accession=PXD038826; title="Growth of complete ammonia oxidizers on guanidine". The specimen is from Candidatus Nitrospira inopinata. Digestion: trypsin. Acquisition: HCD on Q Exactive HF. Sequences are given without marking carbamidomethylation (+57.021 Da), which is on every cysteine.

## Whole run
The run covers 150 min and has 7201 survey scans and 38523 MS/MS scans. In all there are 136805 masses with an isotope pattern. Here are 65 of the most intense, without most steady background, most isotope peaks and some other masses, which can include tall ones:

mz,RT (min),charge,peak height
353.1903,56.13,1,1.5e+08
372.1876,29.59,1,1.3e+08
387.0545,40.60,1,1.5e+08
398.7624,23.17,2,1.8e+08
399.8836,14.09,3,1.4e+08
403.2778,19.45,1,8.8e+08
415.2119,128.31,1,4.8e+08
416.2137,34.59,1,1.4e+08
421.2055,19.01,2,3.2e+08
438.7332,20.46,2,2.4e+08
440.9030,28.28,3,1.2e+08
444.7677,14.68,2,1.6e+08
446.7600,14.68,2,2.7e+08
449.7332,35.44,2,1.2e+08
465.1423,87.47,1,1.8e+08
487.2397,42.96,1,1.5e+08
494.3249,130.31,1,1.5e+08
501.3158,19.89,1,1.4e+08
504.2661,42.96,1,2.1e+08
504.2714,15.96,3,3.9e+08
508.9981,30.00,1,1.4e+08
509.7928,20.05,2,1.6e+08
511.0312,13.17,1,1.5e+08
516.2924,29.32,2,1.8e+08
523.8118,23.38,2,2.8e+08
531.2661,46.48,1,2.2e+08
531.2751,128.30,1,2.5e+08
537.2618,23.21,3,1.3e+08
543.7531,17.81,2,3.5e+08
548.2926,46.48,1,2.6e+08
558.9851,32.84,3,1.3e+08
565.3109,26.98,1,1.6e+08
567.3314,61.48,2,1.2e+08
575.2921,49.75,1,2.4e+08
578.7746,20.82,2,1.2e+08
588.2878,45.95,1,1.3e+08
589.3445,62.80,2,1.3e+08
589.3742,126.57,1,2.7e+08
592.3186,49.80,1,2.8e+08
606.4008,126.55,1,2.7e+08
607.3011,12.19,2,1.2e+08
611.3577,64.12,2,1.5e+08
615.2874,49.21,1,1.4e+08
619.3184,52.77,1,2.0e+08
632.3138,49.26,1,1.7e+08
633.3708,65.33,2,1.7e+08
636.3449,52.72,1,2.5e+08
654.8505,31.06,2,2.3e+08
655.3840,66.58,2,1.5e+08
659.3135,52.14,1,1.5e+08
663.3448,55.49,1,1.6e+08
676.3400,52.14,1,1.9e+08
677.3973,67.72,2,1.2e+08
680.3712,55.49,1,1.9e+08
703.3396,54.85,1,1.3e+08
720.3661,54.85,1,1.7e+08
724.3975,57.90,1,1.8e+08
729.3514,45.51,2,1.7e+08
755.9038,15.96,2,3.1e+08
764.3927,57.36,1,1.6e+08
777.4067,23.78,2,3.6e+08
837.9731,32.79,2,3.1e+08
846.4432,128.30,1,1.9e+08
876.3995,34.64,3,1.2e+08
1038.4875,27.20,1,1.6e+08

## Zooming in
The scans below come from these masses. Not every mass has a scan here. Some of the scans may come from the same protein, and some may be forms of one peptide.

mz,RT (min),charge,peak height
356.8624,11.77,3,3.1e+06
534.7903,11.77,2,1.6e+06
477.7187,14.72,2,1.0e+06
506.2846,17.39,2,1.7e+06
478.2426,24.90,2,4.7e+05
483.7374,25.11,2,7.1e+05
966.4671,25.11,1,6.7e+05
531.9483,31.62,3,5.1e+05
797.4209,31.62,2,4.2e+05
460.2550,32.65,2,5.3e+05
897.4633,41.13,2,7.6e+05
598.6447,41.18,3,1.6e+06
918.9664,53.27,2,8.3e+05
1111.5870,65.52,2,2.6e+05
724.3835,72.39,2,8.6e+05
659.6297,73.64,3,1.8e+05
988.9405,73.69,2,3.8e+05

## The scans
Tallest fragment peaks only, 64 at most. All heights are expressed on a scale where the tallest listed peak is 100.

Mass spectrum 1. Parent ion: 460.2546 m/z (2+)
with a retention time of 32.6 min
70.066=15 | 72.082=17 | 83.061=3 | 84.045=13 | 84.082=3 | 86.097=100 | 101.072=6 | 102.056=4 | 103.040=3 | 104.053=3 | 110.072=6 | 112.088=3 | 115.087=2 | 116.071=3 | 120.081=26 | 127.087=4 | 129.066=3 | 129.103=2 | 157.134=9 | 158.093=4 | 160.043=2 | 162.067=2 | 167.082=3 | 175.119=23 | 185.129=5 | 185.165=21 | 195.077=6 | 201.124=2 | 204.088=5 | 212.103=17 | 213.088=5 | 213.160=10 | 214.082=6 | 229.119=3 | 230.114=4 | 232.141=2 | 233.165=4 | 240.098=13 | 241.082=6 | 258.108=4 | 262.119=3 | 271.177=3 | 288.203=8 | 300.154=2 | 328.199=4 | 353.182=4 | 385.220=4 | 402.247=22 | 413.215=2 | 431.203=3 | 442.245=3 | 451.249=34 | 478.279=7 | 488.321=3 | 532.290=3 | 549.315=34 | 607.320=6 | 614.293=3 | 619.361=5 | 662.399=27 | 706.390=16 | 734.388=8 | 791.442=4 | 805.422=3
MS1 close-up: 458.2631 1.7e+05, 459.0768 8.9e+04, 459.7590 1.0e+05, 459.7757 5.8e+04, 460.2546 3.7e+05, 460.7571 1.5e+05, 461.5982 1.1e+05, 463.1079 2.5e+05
Fragment annotation:
mz,ion
175.119,y(1)
288.203,y(2)
402.247,y(3)
549.315,y(4)
662.399,y(5)
791.442,y(6)
258.108,b(2)
158.093,y(1)-NH3
271.177,y(2)-NH3
385.220,y(3)-NH3
532.290,y(4)-NH3
240.098,b(2)-H2O
241.082,b(2)-NH3
353.182,b(3)-H2O
614.293,b(5)-H2O
101.072,a(1)
230.114,a(2)
451.249,p-H2O^2
262.119,internal FN
84.045,E-H2O immonium
86.097,L/I immonium
102.056,E immonium
112.088,R-NH3 immonium
120.081,F immonium
Possible identities:
* QELFNLR - 0.99
From: Large ribosomal subunit protein uL29 (rpmC, A0A0S4KU55, Candidatus Nitrospira)

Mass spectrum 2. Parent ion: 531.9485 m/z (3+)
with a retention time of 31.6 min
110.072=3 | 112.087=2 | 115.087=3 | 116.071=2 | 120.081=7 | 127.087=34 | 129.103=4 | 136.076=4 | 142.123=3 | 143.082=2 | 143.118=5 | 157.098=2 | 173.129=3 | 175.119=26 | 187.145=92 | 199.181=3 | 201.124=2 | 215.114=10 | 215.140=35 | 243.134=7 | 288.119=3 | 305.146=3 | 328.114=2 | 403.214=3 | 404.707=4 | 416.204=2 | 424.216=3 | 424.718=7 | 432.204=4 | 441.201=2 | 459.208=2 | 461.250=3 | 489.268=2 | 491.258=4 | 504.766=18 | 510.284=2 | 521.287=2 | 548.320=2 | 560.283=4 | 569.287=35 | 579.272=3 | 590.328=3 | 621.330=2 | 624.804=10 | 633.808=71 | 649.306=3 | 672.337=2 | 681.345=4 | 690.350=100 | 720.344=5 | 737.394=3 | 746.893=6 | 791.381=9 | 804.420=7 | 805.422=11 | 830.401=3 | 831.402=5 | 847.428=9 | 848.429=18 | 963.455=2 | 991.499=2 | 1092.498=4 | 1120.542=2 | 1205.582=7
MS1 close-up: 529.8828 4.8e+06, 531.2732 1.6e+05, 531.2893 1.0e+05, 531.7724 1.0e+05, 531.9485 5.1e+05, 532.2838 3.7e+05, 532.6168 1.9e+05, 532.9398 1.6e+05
Fragment annotation:
mz,ion
175.119,y(1)
404.707,y(7)^2
461.250,y(8)^2
504.766,y(9)^2
569.287,y(10)^2
633.808,y(11)^2
690.350,y(12)^2
746.893,y(13)^2
215.140,b(2)
649.306,y(5)-NH3
720.344,y(6)-NH3
791.381,y(7)-NH3
991.499,y(9)-NH3
1120.542,y(10)-NH3
560.283,y(10)-H2O^2
624.804,y(11)-H2O^2
681.345,y(12)-H2O^2
187.145,a(2)
115.087,internal AA-CO
143.082,internal AA
173.129,internal SI-CO
201.124,internal SI
243.134,internal IE
459.208,internal IEES
112.087,R-NH3 immonium
136.076,Y immonium
Possible identities:
* TLIEESIAAGRYDR - 0.99
From: Glycine--tRNA ligase beta subunit (glyS, A0A0S4KTQ3, Candidatus Nitrospira)

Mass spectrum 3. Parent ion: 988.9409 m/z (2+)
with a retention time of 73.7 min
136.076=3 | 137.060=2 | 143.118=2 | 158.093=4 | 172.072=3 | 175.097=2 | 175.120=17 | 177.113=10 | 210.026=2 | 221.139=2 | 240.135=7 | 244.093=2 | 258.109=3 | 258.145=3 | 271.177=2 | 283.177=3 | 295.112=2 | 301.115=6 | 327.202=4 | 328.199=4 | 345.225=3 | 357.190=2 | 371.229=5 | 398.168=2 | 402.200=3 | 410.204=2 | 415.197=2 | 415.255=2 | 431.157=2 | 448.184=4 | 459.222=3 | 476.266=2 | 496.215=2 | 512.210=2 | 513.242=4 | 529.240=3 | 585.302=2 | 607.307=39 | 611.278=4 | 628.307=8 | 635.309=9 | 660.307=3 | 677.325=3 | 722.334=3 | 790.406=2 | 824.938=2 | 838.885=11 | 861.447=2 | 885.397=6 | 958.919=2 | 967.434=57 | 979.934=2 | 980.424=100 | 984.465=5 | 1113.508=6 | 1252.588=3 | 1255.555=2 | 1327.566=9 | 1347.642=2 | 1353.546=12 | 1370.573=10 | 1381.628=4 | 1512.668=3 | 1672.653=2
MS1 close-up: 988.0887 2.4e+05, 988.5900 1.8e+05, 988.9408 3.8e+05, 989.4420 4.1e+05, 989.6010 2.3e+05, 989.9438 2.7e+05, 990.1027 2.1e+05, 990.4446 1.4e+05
Fragment annotation:
mz,ion
175.120,y(1)
345.225,y(3)
476.266,y(4)
607.307,y(5)
722.334,y(6)
885.397,y(7)
984.465,y(8)
1113.508,y(9)
635.309,y(10)^2
838.885,y(13)^2
172.072,b(2)
301.115,b(3)
448.184,b(4)
1255.555,b(10)
1370.573,b(11)
158.093,y(1)-NH3
271.177,y(2)-NH3
328.199,y(3)-NH3
967.434,y(8)-NH3
1252.588,y(10)-NH3
1381.628,y(11)-NH3
1512.668,y(12)-NH3
1353.546,b(11)-NH3
1672.653,b(14)-NH3
979.934,p-H2O^2
980.424,p-NH3^2
415.197,internal ERE
136.076,Y immonium
Possible identities:
* [Carbamyl]-GAEFMEREVYDMMGIR - 0.90
From: NADH-quinone oxidoreductase subunit C/D 2 (nuoC, A0A0S4KSU9, Candidatus Nitrospira)

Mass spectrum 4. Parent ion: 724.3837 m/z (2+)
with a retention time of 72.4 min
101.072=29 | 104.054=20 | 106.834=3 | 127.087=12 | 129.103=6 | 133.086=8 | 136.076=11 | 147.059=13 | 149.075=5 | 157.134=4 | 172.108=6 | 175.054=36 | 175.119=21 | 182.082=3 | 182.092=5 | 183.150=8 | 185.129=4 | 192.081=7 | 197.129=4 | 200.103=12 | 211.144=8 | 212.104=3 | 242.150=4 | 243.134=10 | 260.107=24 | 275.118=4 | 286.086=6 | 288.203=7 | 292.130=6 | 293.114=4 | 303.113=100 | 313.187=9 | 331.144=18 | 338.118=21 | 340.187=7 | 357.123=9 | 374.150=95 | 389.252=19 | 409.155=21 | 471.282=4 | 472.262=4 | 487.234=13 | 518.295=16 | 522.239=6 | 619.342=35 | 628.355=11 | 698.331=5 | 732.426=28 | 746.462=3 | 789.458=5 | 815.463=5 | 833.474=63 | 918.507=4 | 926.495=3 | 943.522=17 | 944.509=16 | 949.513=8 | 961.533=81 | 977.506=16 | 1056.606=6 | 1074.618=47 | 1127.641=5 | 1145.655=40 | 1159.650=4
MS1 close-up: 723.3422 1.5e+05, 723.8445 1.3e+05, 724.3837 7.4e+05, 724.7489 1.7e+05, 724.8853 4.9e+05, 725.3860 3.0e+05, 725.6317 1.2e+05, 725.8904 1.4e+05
Fragment annotation:
mz,ion
175.119,y(1)
288.203,y(2)
389.252,y(3)
518.295,y(4)
619.342,y(5)
732.426,y(6)
833.474,y(7)
961.533,y(8)
1074.618,y(9)
1145.655,y(10)
175.054,b(1)
303.113,b(2)
374.150,b(3)
487.234,b(4)
815.463,y(7)-H2O
943.522,y(8)-H2O
944.509,y(8)-NH3
472.262,y(8)-H2O^2
1056.606,y(9)-H2O
1127.641,y(10)-H2O
628.355,y(11)-H2O^2
286.086,b(2)-NH3
357.123,b(3)-NH3
698.331,b(6)-H2O
147.059,a(1)
275.118,a(2)
157.134,internal AL-CO
172.108,internal QA-CO
185.129,internal AL
200.103,internal QA
242.150,internal LQ
313.187,internal QAL
101.072,Q immonium
104.054,M immonium
Possible identities:
* [Carbamyl]-MQALQTLTETLR - 0.85
* something else - 0.15
From: NADH-quinone oxidoreductase subunit C/D 2 (nuoC, A0A0S4KSU9, Candidatus Nitrospira)

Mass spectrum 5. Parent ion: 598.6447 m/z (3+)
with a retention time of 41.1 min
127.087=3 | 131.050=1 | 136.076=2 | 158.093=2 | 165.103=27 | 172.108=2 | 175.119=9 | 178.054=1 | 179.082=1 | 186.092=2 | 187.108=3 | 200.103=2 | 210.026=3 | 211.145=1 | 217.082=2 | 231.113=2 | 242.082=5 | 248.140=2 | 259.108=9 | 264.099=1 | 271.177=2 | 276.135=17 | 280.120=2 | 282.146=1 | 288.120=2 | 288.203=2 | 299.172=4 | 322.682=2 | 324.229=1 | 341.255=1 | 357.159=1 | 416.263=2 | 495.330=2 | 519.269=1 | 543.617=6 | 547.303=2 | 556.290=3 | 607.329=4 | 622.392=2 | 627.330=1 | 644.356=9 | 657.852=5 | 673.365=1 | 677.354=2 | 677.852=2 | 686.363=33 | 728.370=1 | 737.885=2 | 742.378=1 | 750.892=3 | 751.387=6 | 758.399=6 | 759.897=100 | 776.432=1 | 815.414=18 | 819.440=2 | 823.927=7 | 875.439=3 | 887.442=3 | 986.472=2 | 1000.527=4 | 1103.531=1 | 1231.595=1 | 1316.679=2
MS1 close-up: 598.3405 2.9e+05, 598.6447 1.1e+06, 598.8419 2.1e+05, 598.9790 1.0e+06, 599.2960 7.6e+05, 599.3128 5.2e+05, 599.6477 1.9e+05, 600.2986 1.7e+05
Fragment annotation:
mz,ion
175.119,y(1)
288.203,y(2)
416.263,y(3)
547.303,y(4)
644.356,y(5)
322.682,y(5)^2
758.399,y(6)
887.442,y(7)
1000.527,y(8)
607.329,y(10)^2
657.852,y(11)^2
686.363,y(12)^2
759.897,y(13)^2
823.927,y(14)^2
276.135,b(2)
158.093,y(1)-NH3
271.177,y(2)-NH3
627.330,y(5)-NH3
677.354,y(12)-H2O^2
677.852,y(12)-NH3^2
750.892,y(13)-H2O^2
751.387,y(13)-NH3^2
815.414,y(14)-NH3^2
259.108,b(2)-NH3
248.140,a(2)
357.159,internal PMQ
Possible identities:
* FQFGTGRLENPMQIR - 0.99
From: Large ribosomal subunit protein uL29 (rpmC, A0A0S4KU55, Candidatus Nitrospira)

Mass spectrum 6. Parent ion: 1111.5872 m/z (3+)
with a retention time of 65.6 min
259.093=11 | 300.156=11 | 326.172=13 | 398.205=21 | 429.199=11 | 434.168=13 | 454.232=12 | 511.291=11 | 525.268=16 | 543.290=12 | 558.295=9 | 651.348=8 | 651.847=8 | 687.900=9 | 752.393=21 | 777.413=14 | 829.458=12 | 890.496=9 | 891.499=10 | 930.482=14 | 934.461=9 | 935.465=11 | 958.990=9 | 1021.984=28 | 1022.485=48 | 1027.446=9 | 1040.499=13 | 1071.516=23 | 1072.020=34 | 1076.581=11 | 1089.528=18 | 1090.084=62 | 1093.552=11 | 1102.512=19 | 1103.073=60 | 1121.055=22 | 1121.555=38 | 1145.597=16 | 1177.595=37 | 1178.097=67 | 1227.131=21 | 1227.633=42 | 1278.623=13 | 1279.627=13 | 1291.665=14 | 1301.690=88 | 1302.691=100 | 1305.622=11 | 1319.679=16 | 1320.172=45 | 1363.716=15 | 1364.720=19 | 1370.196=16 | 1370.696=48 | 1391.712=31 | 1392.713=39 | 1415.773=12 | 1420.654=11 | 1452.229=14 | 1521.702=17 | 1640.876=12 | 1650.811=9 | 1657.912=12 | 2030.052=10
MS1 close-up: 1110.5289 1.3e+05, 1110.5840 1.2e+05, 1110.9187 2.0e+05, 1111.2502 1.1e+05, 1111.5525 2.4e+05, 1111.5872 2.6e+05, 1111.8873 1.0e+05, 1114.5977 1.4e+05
Fragment annotation:
mz,ion
777.413,y(7)
890.496,y(8)
1076.581,y(9)
1301.690,y(12)
651.348,y(12)^2
930.482,b(10)
1093.552,b(11)
1278.623,b(13)
1391.712,b(14)
1363.716,a(14)
651.847,y(12)^2 13C
891.499,y(8) 13C
1279.627,b(13) 13C
1302.691,y(12) 13C
1364.720,a(14) 13C
1392.713,b(14) 13C
Possible identities:
* RGVTGSPGAFYGQLPLDQAIPGAWISTTLAER as its M+3 isotope - 0.85
* something else - 0.15
From: Putative Peptidase, M28 family (NITINOP_3263, A0A0S4L0E9, Candidatus Nitrospira)

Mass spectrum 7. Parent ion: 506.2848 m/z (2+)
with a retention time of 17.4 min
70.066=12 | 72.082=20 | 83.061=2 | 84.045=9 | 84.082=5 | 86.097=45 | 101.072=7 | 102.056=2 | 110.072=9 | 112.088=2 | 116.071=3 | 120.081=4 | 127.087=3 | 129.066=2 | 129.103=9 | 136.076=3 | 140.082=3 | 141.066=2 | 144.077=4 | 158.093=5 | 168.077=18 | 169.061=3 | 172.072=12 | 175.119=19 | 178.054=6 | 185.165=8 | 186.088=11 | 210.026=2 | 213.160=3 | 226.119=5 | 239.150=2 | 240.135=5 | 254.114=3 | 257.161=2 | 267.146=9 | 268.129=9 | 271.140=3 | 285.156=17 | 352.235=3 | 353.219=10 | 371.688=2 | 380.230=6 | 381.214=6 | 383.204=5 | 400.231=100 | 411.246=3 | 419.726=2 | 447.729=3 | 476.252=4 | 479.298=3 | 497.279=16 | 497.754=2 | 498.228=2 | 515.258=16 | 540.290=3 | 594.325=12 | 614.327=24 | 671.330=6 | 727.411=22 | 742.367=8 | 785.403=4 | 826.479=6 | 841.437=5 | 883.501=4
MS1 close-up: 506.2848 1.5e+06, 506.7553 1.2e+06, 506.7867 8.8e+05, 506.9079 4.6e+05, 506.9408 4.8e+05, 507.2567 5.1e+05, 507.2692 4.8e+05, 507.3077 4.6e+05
Fragment annotation:
mz,ion
175.119,y(1)
400.231,y(3)
515.258,y(4)
614.327,y(5)
727.411,y(6)
826.479,y(7)
883.501,y(8)
186.088,b(2)
285.156,b(3)
383.204,y(3)-NH3
498.228,y(4)-NH3
168.077,b(2)-H2O
169.061,b(2)-NH3
267.146,b(3)-H2O
268.129,b(3)-NH3
380.230,b(4)-H2O
381.214,b(4)-NH3
479.298,b(5)-H2O
594.325,b(6)-H2O
101.072,a(1)
158.093,a(2)
257.161,a(3)
497.279,p-H2O^2
185.165,internal VI-CO
213.160,internal VI
226.119,internal PQ
70.066,P immonium
72.082,V immonium
84.045,Q-NH3 immonium
86.097,L/I immonium
112.088,R-NH3 immonium
Possible identities:
* QGVIVDPQR - 0.99
From: Glycine--tRNA ligase beta subunit (glyS, A0A0S4KTQ3, Candidatus Nitrospira)

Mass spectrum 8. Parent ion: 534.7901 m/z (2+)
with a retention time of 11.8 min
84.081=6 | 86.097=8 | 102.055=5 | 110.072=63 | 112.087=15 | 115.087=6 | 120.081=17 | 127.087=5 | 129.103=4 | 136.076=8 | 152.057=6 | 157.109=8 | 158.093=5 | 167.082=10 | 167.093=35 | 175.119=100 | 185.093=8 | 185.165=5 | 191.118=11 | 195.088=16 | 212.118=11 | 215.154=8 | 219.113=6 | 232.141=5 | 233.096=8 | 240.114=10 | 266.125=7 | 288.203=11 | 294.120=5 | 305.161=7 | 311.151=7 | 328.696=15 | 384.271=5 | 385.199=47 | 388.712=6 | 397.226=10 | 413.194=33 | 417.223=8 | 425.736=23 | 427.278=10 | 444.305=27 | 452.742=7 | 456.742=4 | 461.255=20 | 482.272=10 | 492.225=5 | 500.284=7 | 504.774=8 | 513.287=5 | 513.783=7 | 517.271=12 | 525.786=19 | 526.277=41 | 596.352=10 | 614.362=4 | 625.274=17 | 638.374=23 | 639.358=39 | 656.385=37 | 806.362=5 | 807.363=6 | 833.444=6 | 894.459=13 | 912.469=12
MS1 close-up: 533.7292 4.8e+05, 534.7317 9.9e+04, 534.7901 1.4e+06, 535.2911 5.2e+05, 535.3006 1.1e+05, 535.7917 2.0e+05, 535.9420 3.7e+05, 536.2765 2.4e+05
Fragment annotation:
mz,ion
175.119,y(1)
444.305,y(3)
656.385,y(5)
328.696,y(5)^2
397.226,y(6)^2
425.736,y(7)^2
461.255,y(8)^2
219.113,b(2)
413.194,b(4)
625.274,b(6)
894.459,b(8)
157.109,y(1)-H2O
158.093,y(1)-NH3
427.278,y(3)-NH3
638.374,y(5)-H2O
639.358,y(5)-NH3
388.712,y(6)-NH3^2
833.444,y(7)-NH3
417.223,y(7)-NH3^2
452.742,y(8)-NH3^2
191.118,a(2)
385.199,a(4)
525.786,p-H2O^2
526.277,p-NH3^2
167.093,internal GH-CO
195.088,internal GH
266.125,internal AGH
482.272,internal PDLR
86.097,L/I immonium
110.072,H immonium
112.087,R-NH3 immonium
120.081,F immonium
Possible identities:
* FAGHPDLRR - 0.99
From: NADH-quinone oxidoreductase subunit C/D 2 (nuoC, A0A0S4KSU9, Candidatus Nitrospira)

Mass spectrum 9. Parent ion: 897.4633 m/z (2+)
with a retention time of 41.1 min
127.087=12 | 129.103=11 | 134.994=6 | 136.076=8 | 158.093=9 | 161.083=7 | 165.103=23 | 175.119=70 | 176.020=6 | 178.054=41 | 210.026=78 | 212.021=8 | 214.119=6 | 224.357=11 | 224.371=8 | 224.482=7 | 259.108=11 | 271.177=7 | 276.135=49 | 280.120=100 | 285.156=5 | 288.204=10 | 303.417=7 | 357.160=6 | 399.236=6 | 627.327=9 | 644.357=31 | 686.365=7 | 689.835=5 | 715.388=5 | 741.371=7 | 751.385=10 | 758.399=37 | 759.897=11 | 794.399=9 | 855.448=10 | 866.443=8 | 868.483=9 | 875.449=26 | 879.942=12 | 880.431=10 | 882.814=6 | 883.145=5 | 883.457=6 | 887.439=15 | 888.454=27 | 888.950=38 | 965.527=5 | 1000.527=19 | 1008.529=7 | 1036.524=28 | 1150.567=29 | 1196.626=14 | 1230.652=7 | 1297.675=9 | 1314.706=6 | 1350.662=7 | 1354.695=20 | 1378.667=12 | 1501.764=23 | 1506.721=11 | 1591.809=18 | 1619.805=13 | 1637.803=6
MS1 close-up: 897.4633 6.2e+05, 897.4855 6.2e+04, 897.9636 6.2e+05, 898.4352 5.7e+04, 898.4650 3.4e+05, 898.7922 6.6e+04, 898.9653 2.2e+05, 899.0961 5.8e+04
Same neutral mass as scan 5, at another charge and at about the same time. The peaks in common include that scan's y(1), y(2), y(5), y(6), y(7), y(8), y(12)^2 and y(13)^2.
Fragment annotation:
mz,ion
175.119,y(1)
288.204,y(2)
644.357,y(5)
758.399,y(6)
887.439,y(7)
1000.527,y(8)
1314.706,y(11)
686.365,y(12)^2
759.897,y(13)^2
276.135,b(2)
794.399,b(7)
1036.524,b(9)
1150.567,b(10)
1378.667,b(12)
689.835,b(12)^2
1506.721,b(13)
1619.805,b(14)
158.093,y(1)-NH3
271.177,y(2)-NH3
399.236,y(3)-NH3
627.327,y(5)-NH3
741.371,y(6)-NH3
1196.626,y(10)-NH3
1297.675,y(11)-NH3
1354.695,y(12)-NH3
1501.764,y(13)-NH3
751.385,y(13)-NH3^2
259.108,b(2)-NH3
1008.529,a(9)
1350.662,a(12)
1591.809,a(14)
888.454,p-H2O^2
888.950,p-NH3^2
357.160,internal PMQ
Possible identities:
* FQFGTGRLENPMQIR - 0.99
From: Large ribosomal subunit protein uL29 (rpmC, A0A0S4KU55, Candidatus Nitrospira)

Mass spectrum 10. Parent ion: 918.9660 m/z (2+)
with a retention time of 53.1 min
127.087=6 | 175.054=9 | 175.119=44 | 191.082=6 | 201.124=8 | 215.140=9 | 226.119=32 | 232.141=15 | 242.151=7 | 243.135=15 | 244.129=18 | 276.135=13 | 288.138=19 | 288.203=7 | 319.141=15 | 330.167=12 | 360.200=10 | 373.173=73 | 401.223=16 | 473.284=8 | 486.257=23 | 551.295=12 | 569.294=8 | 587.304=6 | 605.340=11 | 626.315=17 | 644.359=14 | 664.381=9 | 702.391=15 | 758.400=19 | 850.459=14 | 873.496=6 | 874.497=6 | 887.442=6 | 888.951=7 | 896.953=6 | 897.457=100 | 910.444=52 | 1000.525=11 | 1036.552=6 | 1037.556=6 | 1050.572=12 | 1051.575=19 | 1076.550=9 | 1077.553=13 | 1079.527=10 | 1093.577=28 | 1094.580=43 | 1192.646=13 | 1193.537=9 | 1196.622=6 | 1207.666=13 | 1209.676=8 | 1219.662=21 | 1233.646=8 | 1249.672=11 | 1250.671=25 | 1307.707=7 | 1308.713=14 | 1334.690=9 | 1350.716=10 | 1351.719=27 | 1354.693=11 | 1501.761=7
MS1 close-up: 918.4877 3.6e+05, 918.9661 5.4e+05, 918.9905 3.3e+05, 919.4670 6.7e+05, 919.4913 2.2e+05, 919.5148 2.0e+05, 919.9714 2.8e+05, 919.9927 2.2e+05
Relative to scan 5, this peptide measures about 43.01 Da heavier. The peaks in common include scan 5's y(1), y(2), y(5), y(6), y(7) and y(8). Shifted by that mass: scan 5's b(2) to 319.141.
Fragment annotation:
mz,ion
175.119,y(1)
288.203,y(2)
644.359,y(5)
758.400,y(6)
887.442,y(7)
1000.525,y(8)
191.082,b(1)
319.141,b(2)
1079.527,b(9)
1196.622,y(10)-NH3
1354.693,y(12)-NH3
1501.761,y(13)-NH3
910.444,p-NH3^2
Possible identities:
* [Carbamyl]-FQFGTGRLENPMQIR - 0.90
From: Large ribosomal subunit protein uL29 (rpmC, A0A0S4KU55, Candidatus Nitrospira)

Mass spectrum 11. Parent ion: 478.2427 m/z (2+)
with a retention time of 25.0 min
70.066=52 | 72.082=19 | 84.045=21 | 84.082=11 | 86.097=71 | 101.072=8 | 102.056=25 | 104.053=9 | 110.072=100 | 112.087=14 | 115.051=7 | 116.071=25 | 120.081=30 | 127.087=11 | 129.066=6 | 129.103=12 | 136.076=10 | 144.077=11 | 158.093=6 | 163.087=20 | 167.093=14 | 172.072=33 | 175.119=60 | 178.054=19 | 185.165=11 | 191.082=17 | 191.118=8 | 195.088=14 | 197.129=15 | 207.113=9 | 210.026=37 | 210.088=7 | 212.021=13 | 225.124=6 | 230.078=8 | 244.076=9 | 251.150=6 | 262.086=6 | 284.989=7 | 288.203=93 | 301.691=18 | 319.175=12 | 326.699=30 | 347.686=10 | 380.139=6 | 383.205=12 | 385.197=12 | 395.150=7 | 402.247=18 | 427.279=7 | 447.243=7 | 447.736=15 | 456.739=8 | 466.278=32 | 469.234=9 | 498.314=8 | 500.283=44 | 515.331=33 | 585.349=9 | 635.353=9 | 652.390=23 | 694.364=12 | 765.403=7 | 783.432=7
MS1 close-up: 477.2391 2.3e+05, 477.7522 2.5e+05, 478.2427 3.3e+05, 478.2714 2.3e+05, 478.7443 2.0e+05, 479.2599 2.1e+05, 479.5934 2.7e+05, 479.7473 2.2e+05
Fragment annotation:
mz,ion
175.119,y(1)
288.203,y(2)
500.283,y(4)
319.175,y(5)^2
694.364,y(6)
347.686,y(6)^2
765.403,y(7)
383.205,y(7)^2
191.082,b(1)
158.093,y(1)-NH3
163.087,a(1)
469.234,p-H2O^2
101.072,internal AG-CO
129.066,internal AG
167.093,internal GH-CO
195.088,internal GH
70.066,P immonium
86.097,L/I immonium
110.072,H immonium
112.087,R-NH3 immonium
120.081,F immonium
Possible identities:
* [Carbamyl]-FAGHPDLR - 0.90
From: NADH-quinone oxidoreductase subunit C/D 2 (nuoC, A0A0S4KSU9, Candidatus Nitrospira)

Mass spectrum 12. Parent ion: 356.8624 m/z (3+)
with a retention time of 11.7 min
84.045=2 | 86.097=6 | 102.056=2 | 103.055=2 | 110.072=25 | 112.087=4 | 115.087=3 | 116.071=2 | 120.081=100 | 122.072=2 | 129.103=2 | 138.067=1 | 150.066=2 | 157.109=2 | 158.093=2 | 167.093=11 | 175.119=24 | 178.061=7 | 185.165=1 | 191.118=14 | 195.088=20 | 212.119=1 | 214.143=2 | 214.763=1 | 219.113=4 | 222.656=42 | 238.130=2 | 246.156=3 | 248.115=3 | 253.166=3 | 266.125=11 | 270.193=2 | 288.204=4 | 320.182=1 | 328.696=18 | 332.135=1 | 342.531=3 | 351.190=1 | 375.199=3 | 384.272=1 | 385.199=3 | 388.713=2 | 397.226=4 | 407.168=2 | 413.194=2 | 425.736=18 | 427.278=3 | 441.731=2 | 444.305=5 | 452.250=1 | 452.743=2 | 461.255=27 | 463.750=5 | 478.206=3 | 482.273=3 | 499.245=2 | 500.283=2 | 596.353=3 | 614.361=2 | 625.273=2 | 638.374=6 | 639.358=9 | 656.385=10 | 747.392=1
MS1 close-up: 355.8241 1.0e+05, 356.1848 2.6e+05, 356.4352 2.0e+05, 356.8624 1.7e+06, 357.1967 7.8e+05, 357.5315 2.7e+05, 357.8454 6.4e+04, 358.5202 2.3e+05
Same neutral mass as scan 8, in a different charge state and at about the same time. Recurring here: scan 8's b(6), y(1), y(3), y(5), y(5)^2, y(6)^2, y(7)^2 and y(8)^2.
Fragment annotation:
mz,ion
175.119,y(1)
444.305,y(3)
222.656,y(3)^2
656.385,y(5)
328.696,y(5)^2
397.226,y(6)^2
425.736,y(7)^2
461.255,y(8)^2
219.113,b(2)
413.194,b(4)
625.273,b(6)
157.109,y(1)-H2O
158.093,y(1)-NH3
427.278,y(3)-NH3
214.143,y(3)-NH3^2
638.374,y(5)-H2O
639.358,y(5)-NH3
320.182,y(5)-NH3^2
388.713,y(6)-NH3^2
452.250,y(8)-H2O^2
452.743,y(8)-NH3^2
191.118,a(2)
385.199,a(4)
351.190,p-NH3^3
167.093,internal GH-CO
195.088,internal GH
266.125,internal AGH
270.193,internal LR
407.168,internal GHPD
482.273,internal PDLR
86.097,L/I immonium
110.072,H immonium
112.087,R-NH3 immonium
120.081,F immonium
Possible identities:
* FAGHPDLRR - 0.99
From: NADH-quinone oxidoreductase subunit C/D 2 (nuoC, A0A0S4KSU9, Candidatus Nitrospira)

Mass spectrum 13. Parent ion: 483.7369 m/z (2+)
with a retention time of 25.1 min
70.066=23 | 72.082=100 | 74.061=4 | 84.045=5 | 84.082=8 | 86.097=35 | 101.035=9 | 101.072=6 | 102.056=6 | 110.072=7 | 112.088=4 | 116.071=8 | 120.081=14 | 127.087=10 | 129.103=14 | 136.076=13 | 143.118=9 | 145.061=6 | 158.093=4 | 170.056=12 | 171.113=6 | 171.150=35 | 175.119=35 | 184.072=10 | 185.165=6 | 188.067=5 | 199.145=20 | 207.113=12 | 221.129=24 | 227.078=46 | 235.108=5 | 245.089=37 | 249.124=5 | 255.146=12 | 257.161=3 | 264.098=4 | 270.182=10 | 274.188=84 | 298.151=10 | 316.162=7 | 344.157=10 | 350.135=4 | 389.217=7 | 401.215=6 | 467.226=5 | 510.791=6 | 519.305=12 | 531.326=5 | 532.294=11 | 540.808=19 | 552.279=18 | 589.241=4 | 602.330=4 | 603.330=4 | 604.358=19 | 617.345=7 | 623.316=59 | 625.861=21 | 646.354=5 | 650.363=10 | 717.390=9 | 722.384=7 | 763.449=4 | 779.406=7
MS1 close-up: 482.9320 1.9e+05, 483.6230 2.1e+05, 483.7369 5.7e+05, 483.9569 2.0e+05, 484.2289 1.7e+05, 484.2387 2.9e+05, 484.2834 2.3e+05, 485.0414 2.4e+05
Fragment annotation:
mz,ion
175.119,y(1)
274.188,y(2)
389.217,y(3)
552.279,y(4)
623.316,y(5)
722.384,y(6)
779.406,y(7)
101.035,b(1)
188.067,b(2)
245.089,b(3)
344.157,b(4)
158.093,y(1)-NH3
257.161,y(2)-NH3
170.056,b(2)-H2O
227.078,b(3)-H2O
316.162,a(4)
143.118,internal VA-CO
145.061,internal SG
171.113,internal VA
207.113,internal AY-CO
235.108,internal AY
350.135,internal AYD
72.082,V immonium
112.088,R-NH3 immonium
136.076,Y immonium
Possible identities:
* [Carbamyl]-GSGVAYDVR - 0.90
From: NADH-quinone oxidoreductase subunit C/D 2 (nuoC, A0A0S4KSU9, Candidatus Nitrospira)

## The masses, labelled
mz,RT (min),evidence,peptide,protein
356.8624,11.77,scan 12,FAGHPDLRR,nuoC
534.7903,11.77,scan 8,FAGHPDLRR,nuoC
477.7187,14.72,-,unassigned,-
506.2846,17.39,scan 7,QGVIVDPQR,glyS
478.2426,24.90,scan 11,[Carbamyl]-FAGHPDLR,nuoC
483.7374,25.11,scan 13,[Carbamyl]-GSGVAYDVR,nuoC
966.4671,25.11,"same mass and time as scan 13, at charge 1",[Carbamyl]-GSGVAYDVR,nuoC
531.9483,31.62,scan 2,TLIEESIAAGRYDR,glyS
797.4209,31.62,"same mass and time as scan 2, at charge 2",TLIEESIAAGRYDR,glyS
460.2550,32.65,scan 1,QELFNLR,rpmC
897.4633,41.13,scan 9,FQFGTGRLENPMQIR,rpmC
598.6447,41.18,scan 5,FQFGTGRLENPMQIR,rpmC
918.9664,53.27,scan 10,[Carbamyl]-FQFGTGRLENPMQIR,rpmC
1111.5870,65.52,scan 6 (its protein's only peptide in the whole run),RGVTGSPGAFYGQLPLDQAIPGAWISTTLAER as its M+3 isotope,"Putative Peptidase, M28 family (A0A0S4L0E9) (rests on one peptide)"
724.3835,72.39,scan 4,[Carbamyl]-MQALQTLTETLR,nuoC
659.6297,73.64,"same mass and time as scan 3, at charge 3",[Carbamyl]-GAEFMEREVYDMMGIR,nuoC
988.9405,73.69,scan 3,[Carbamyl]-GAEFMEREVYDMMGIR,nuoC

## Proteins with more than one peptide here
- Scans 1, 5, 9 and 10: 2 peptides of Large ribosomal subunit protein uL29 (rpmC, A0A0S4KU55, Candidatus Nitrospira). These scans cover residues 25-46 of its 72 residues.
- Scans 2 and 7: 2 peptides of Glycine--tRNA ligase beta subunit (glyS, A0A0S4KTQ3, Candidatus Nitrospira). These scans cover residues 235-243 and 659-672 of its 729 residues.
- Scans 3, 4, 8, 11, 12 and 13: 5 peptides of NADH-quinone oxidoreductase subunit C/D 2 (nuoC, A0A0S4KSU9, Candidatus Nitrospira). These scans cover residues 18-29, 127-151 and 435-443 of its 603 residues.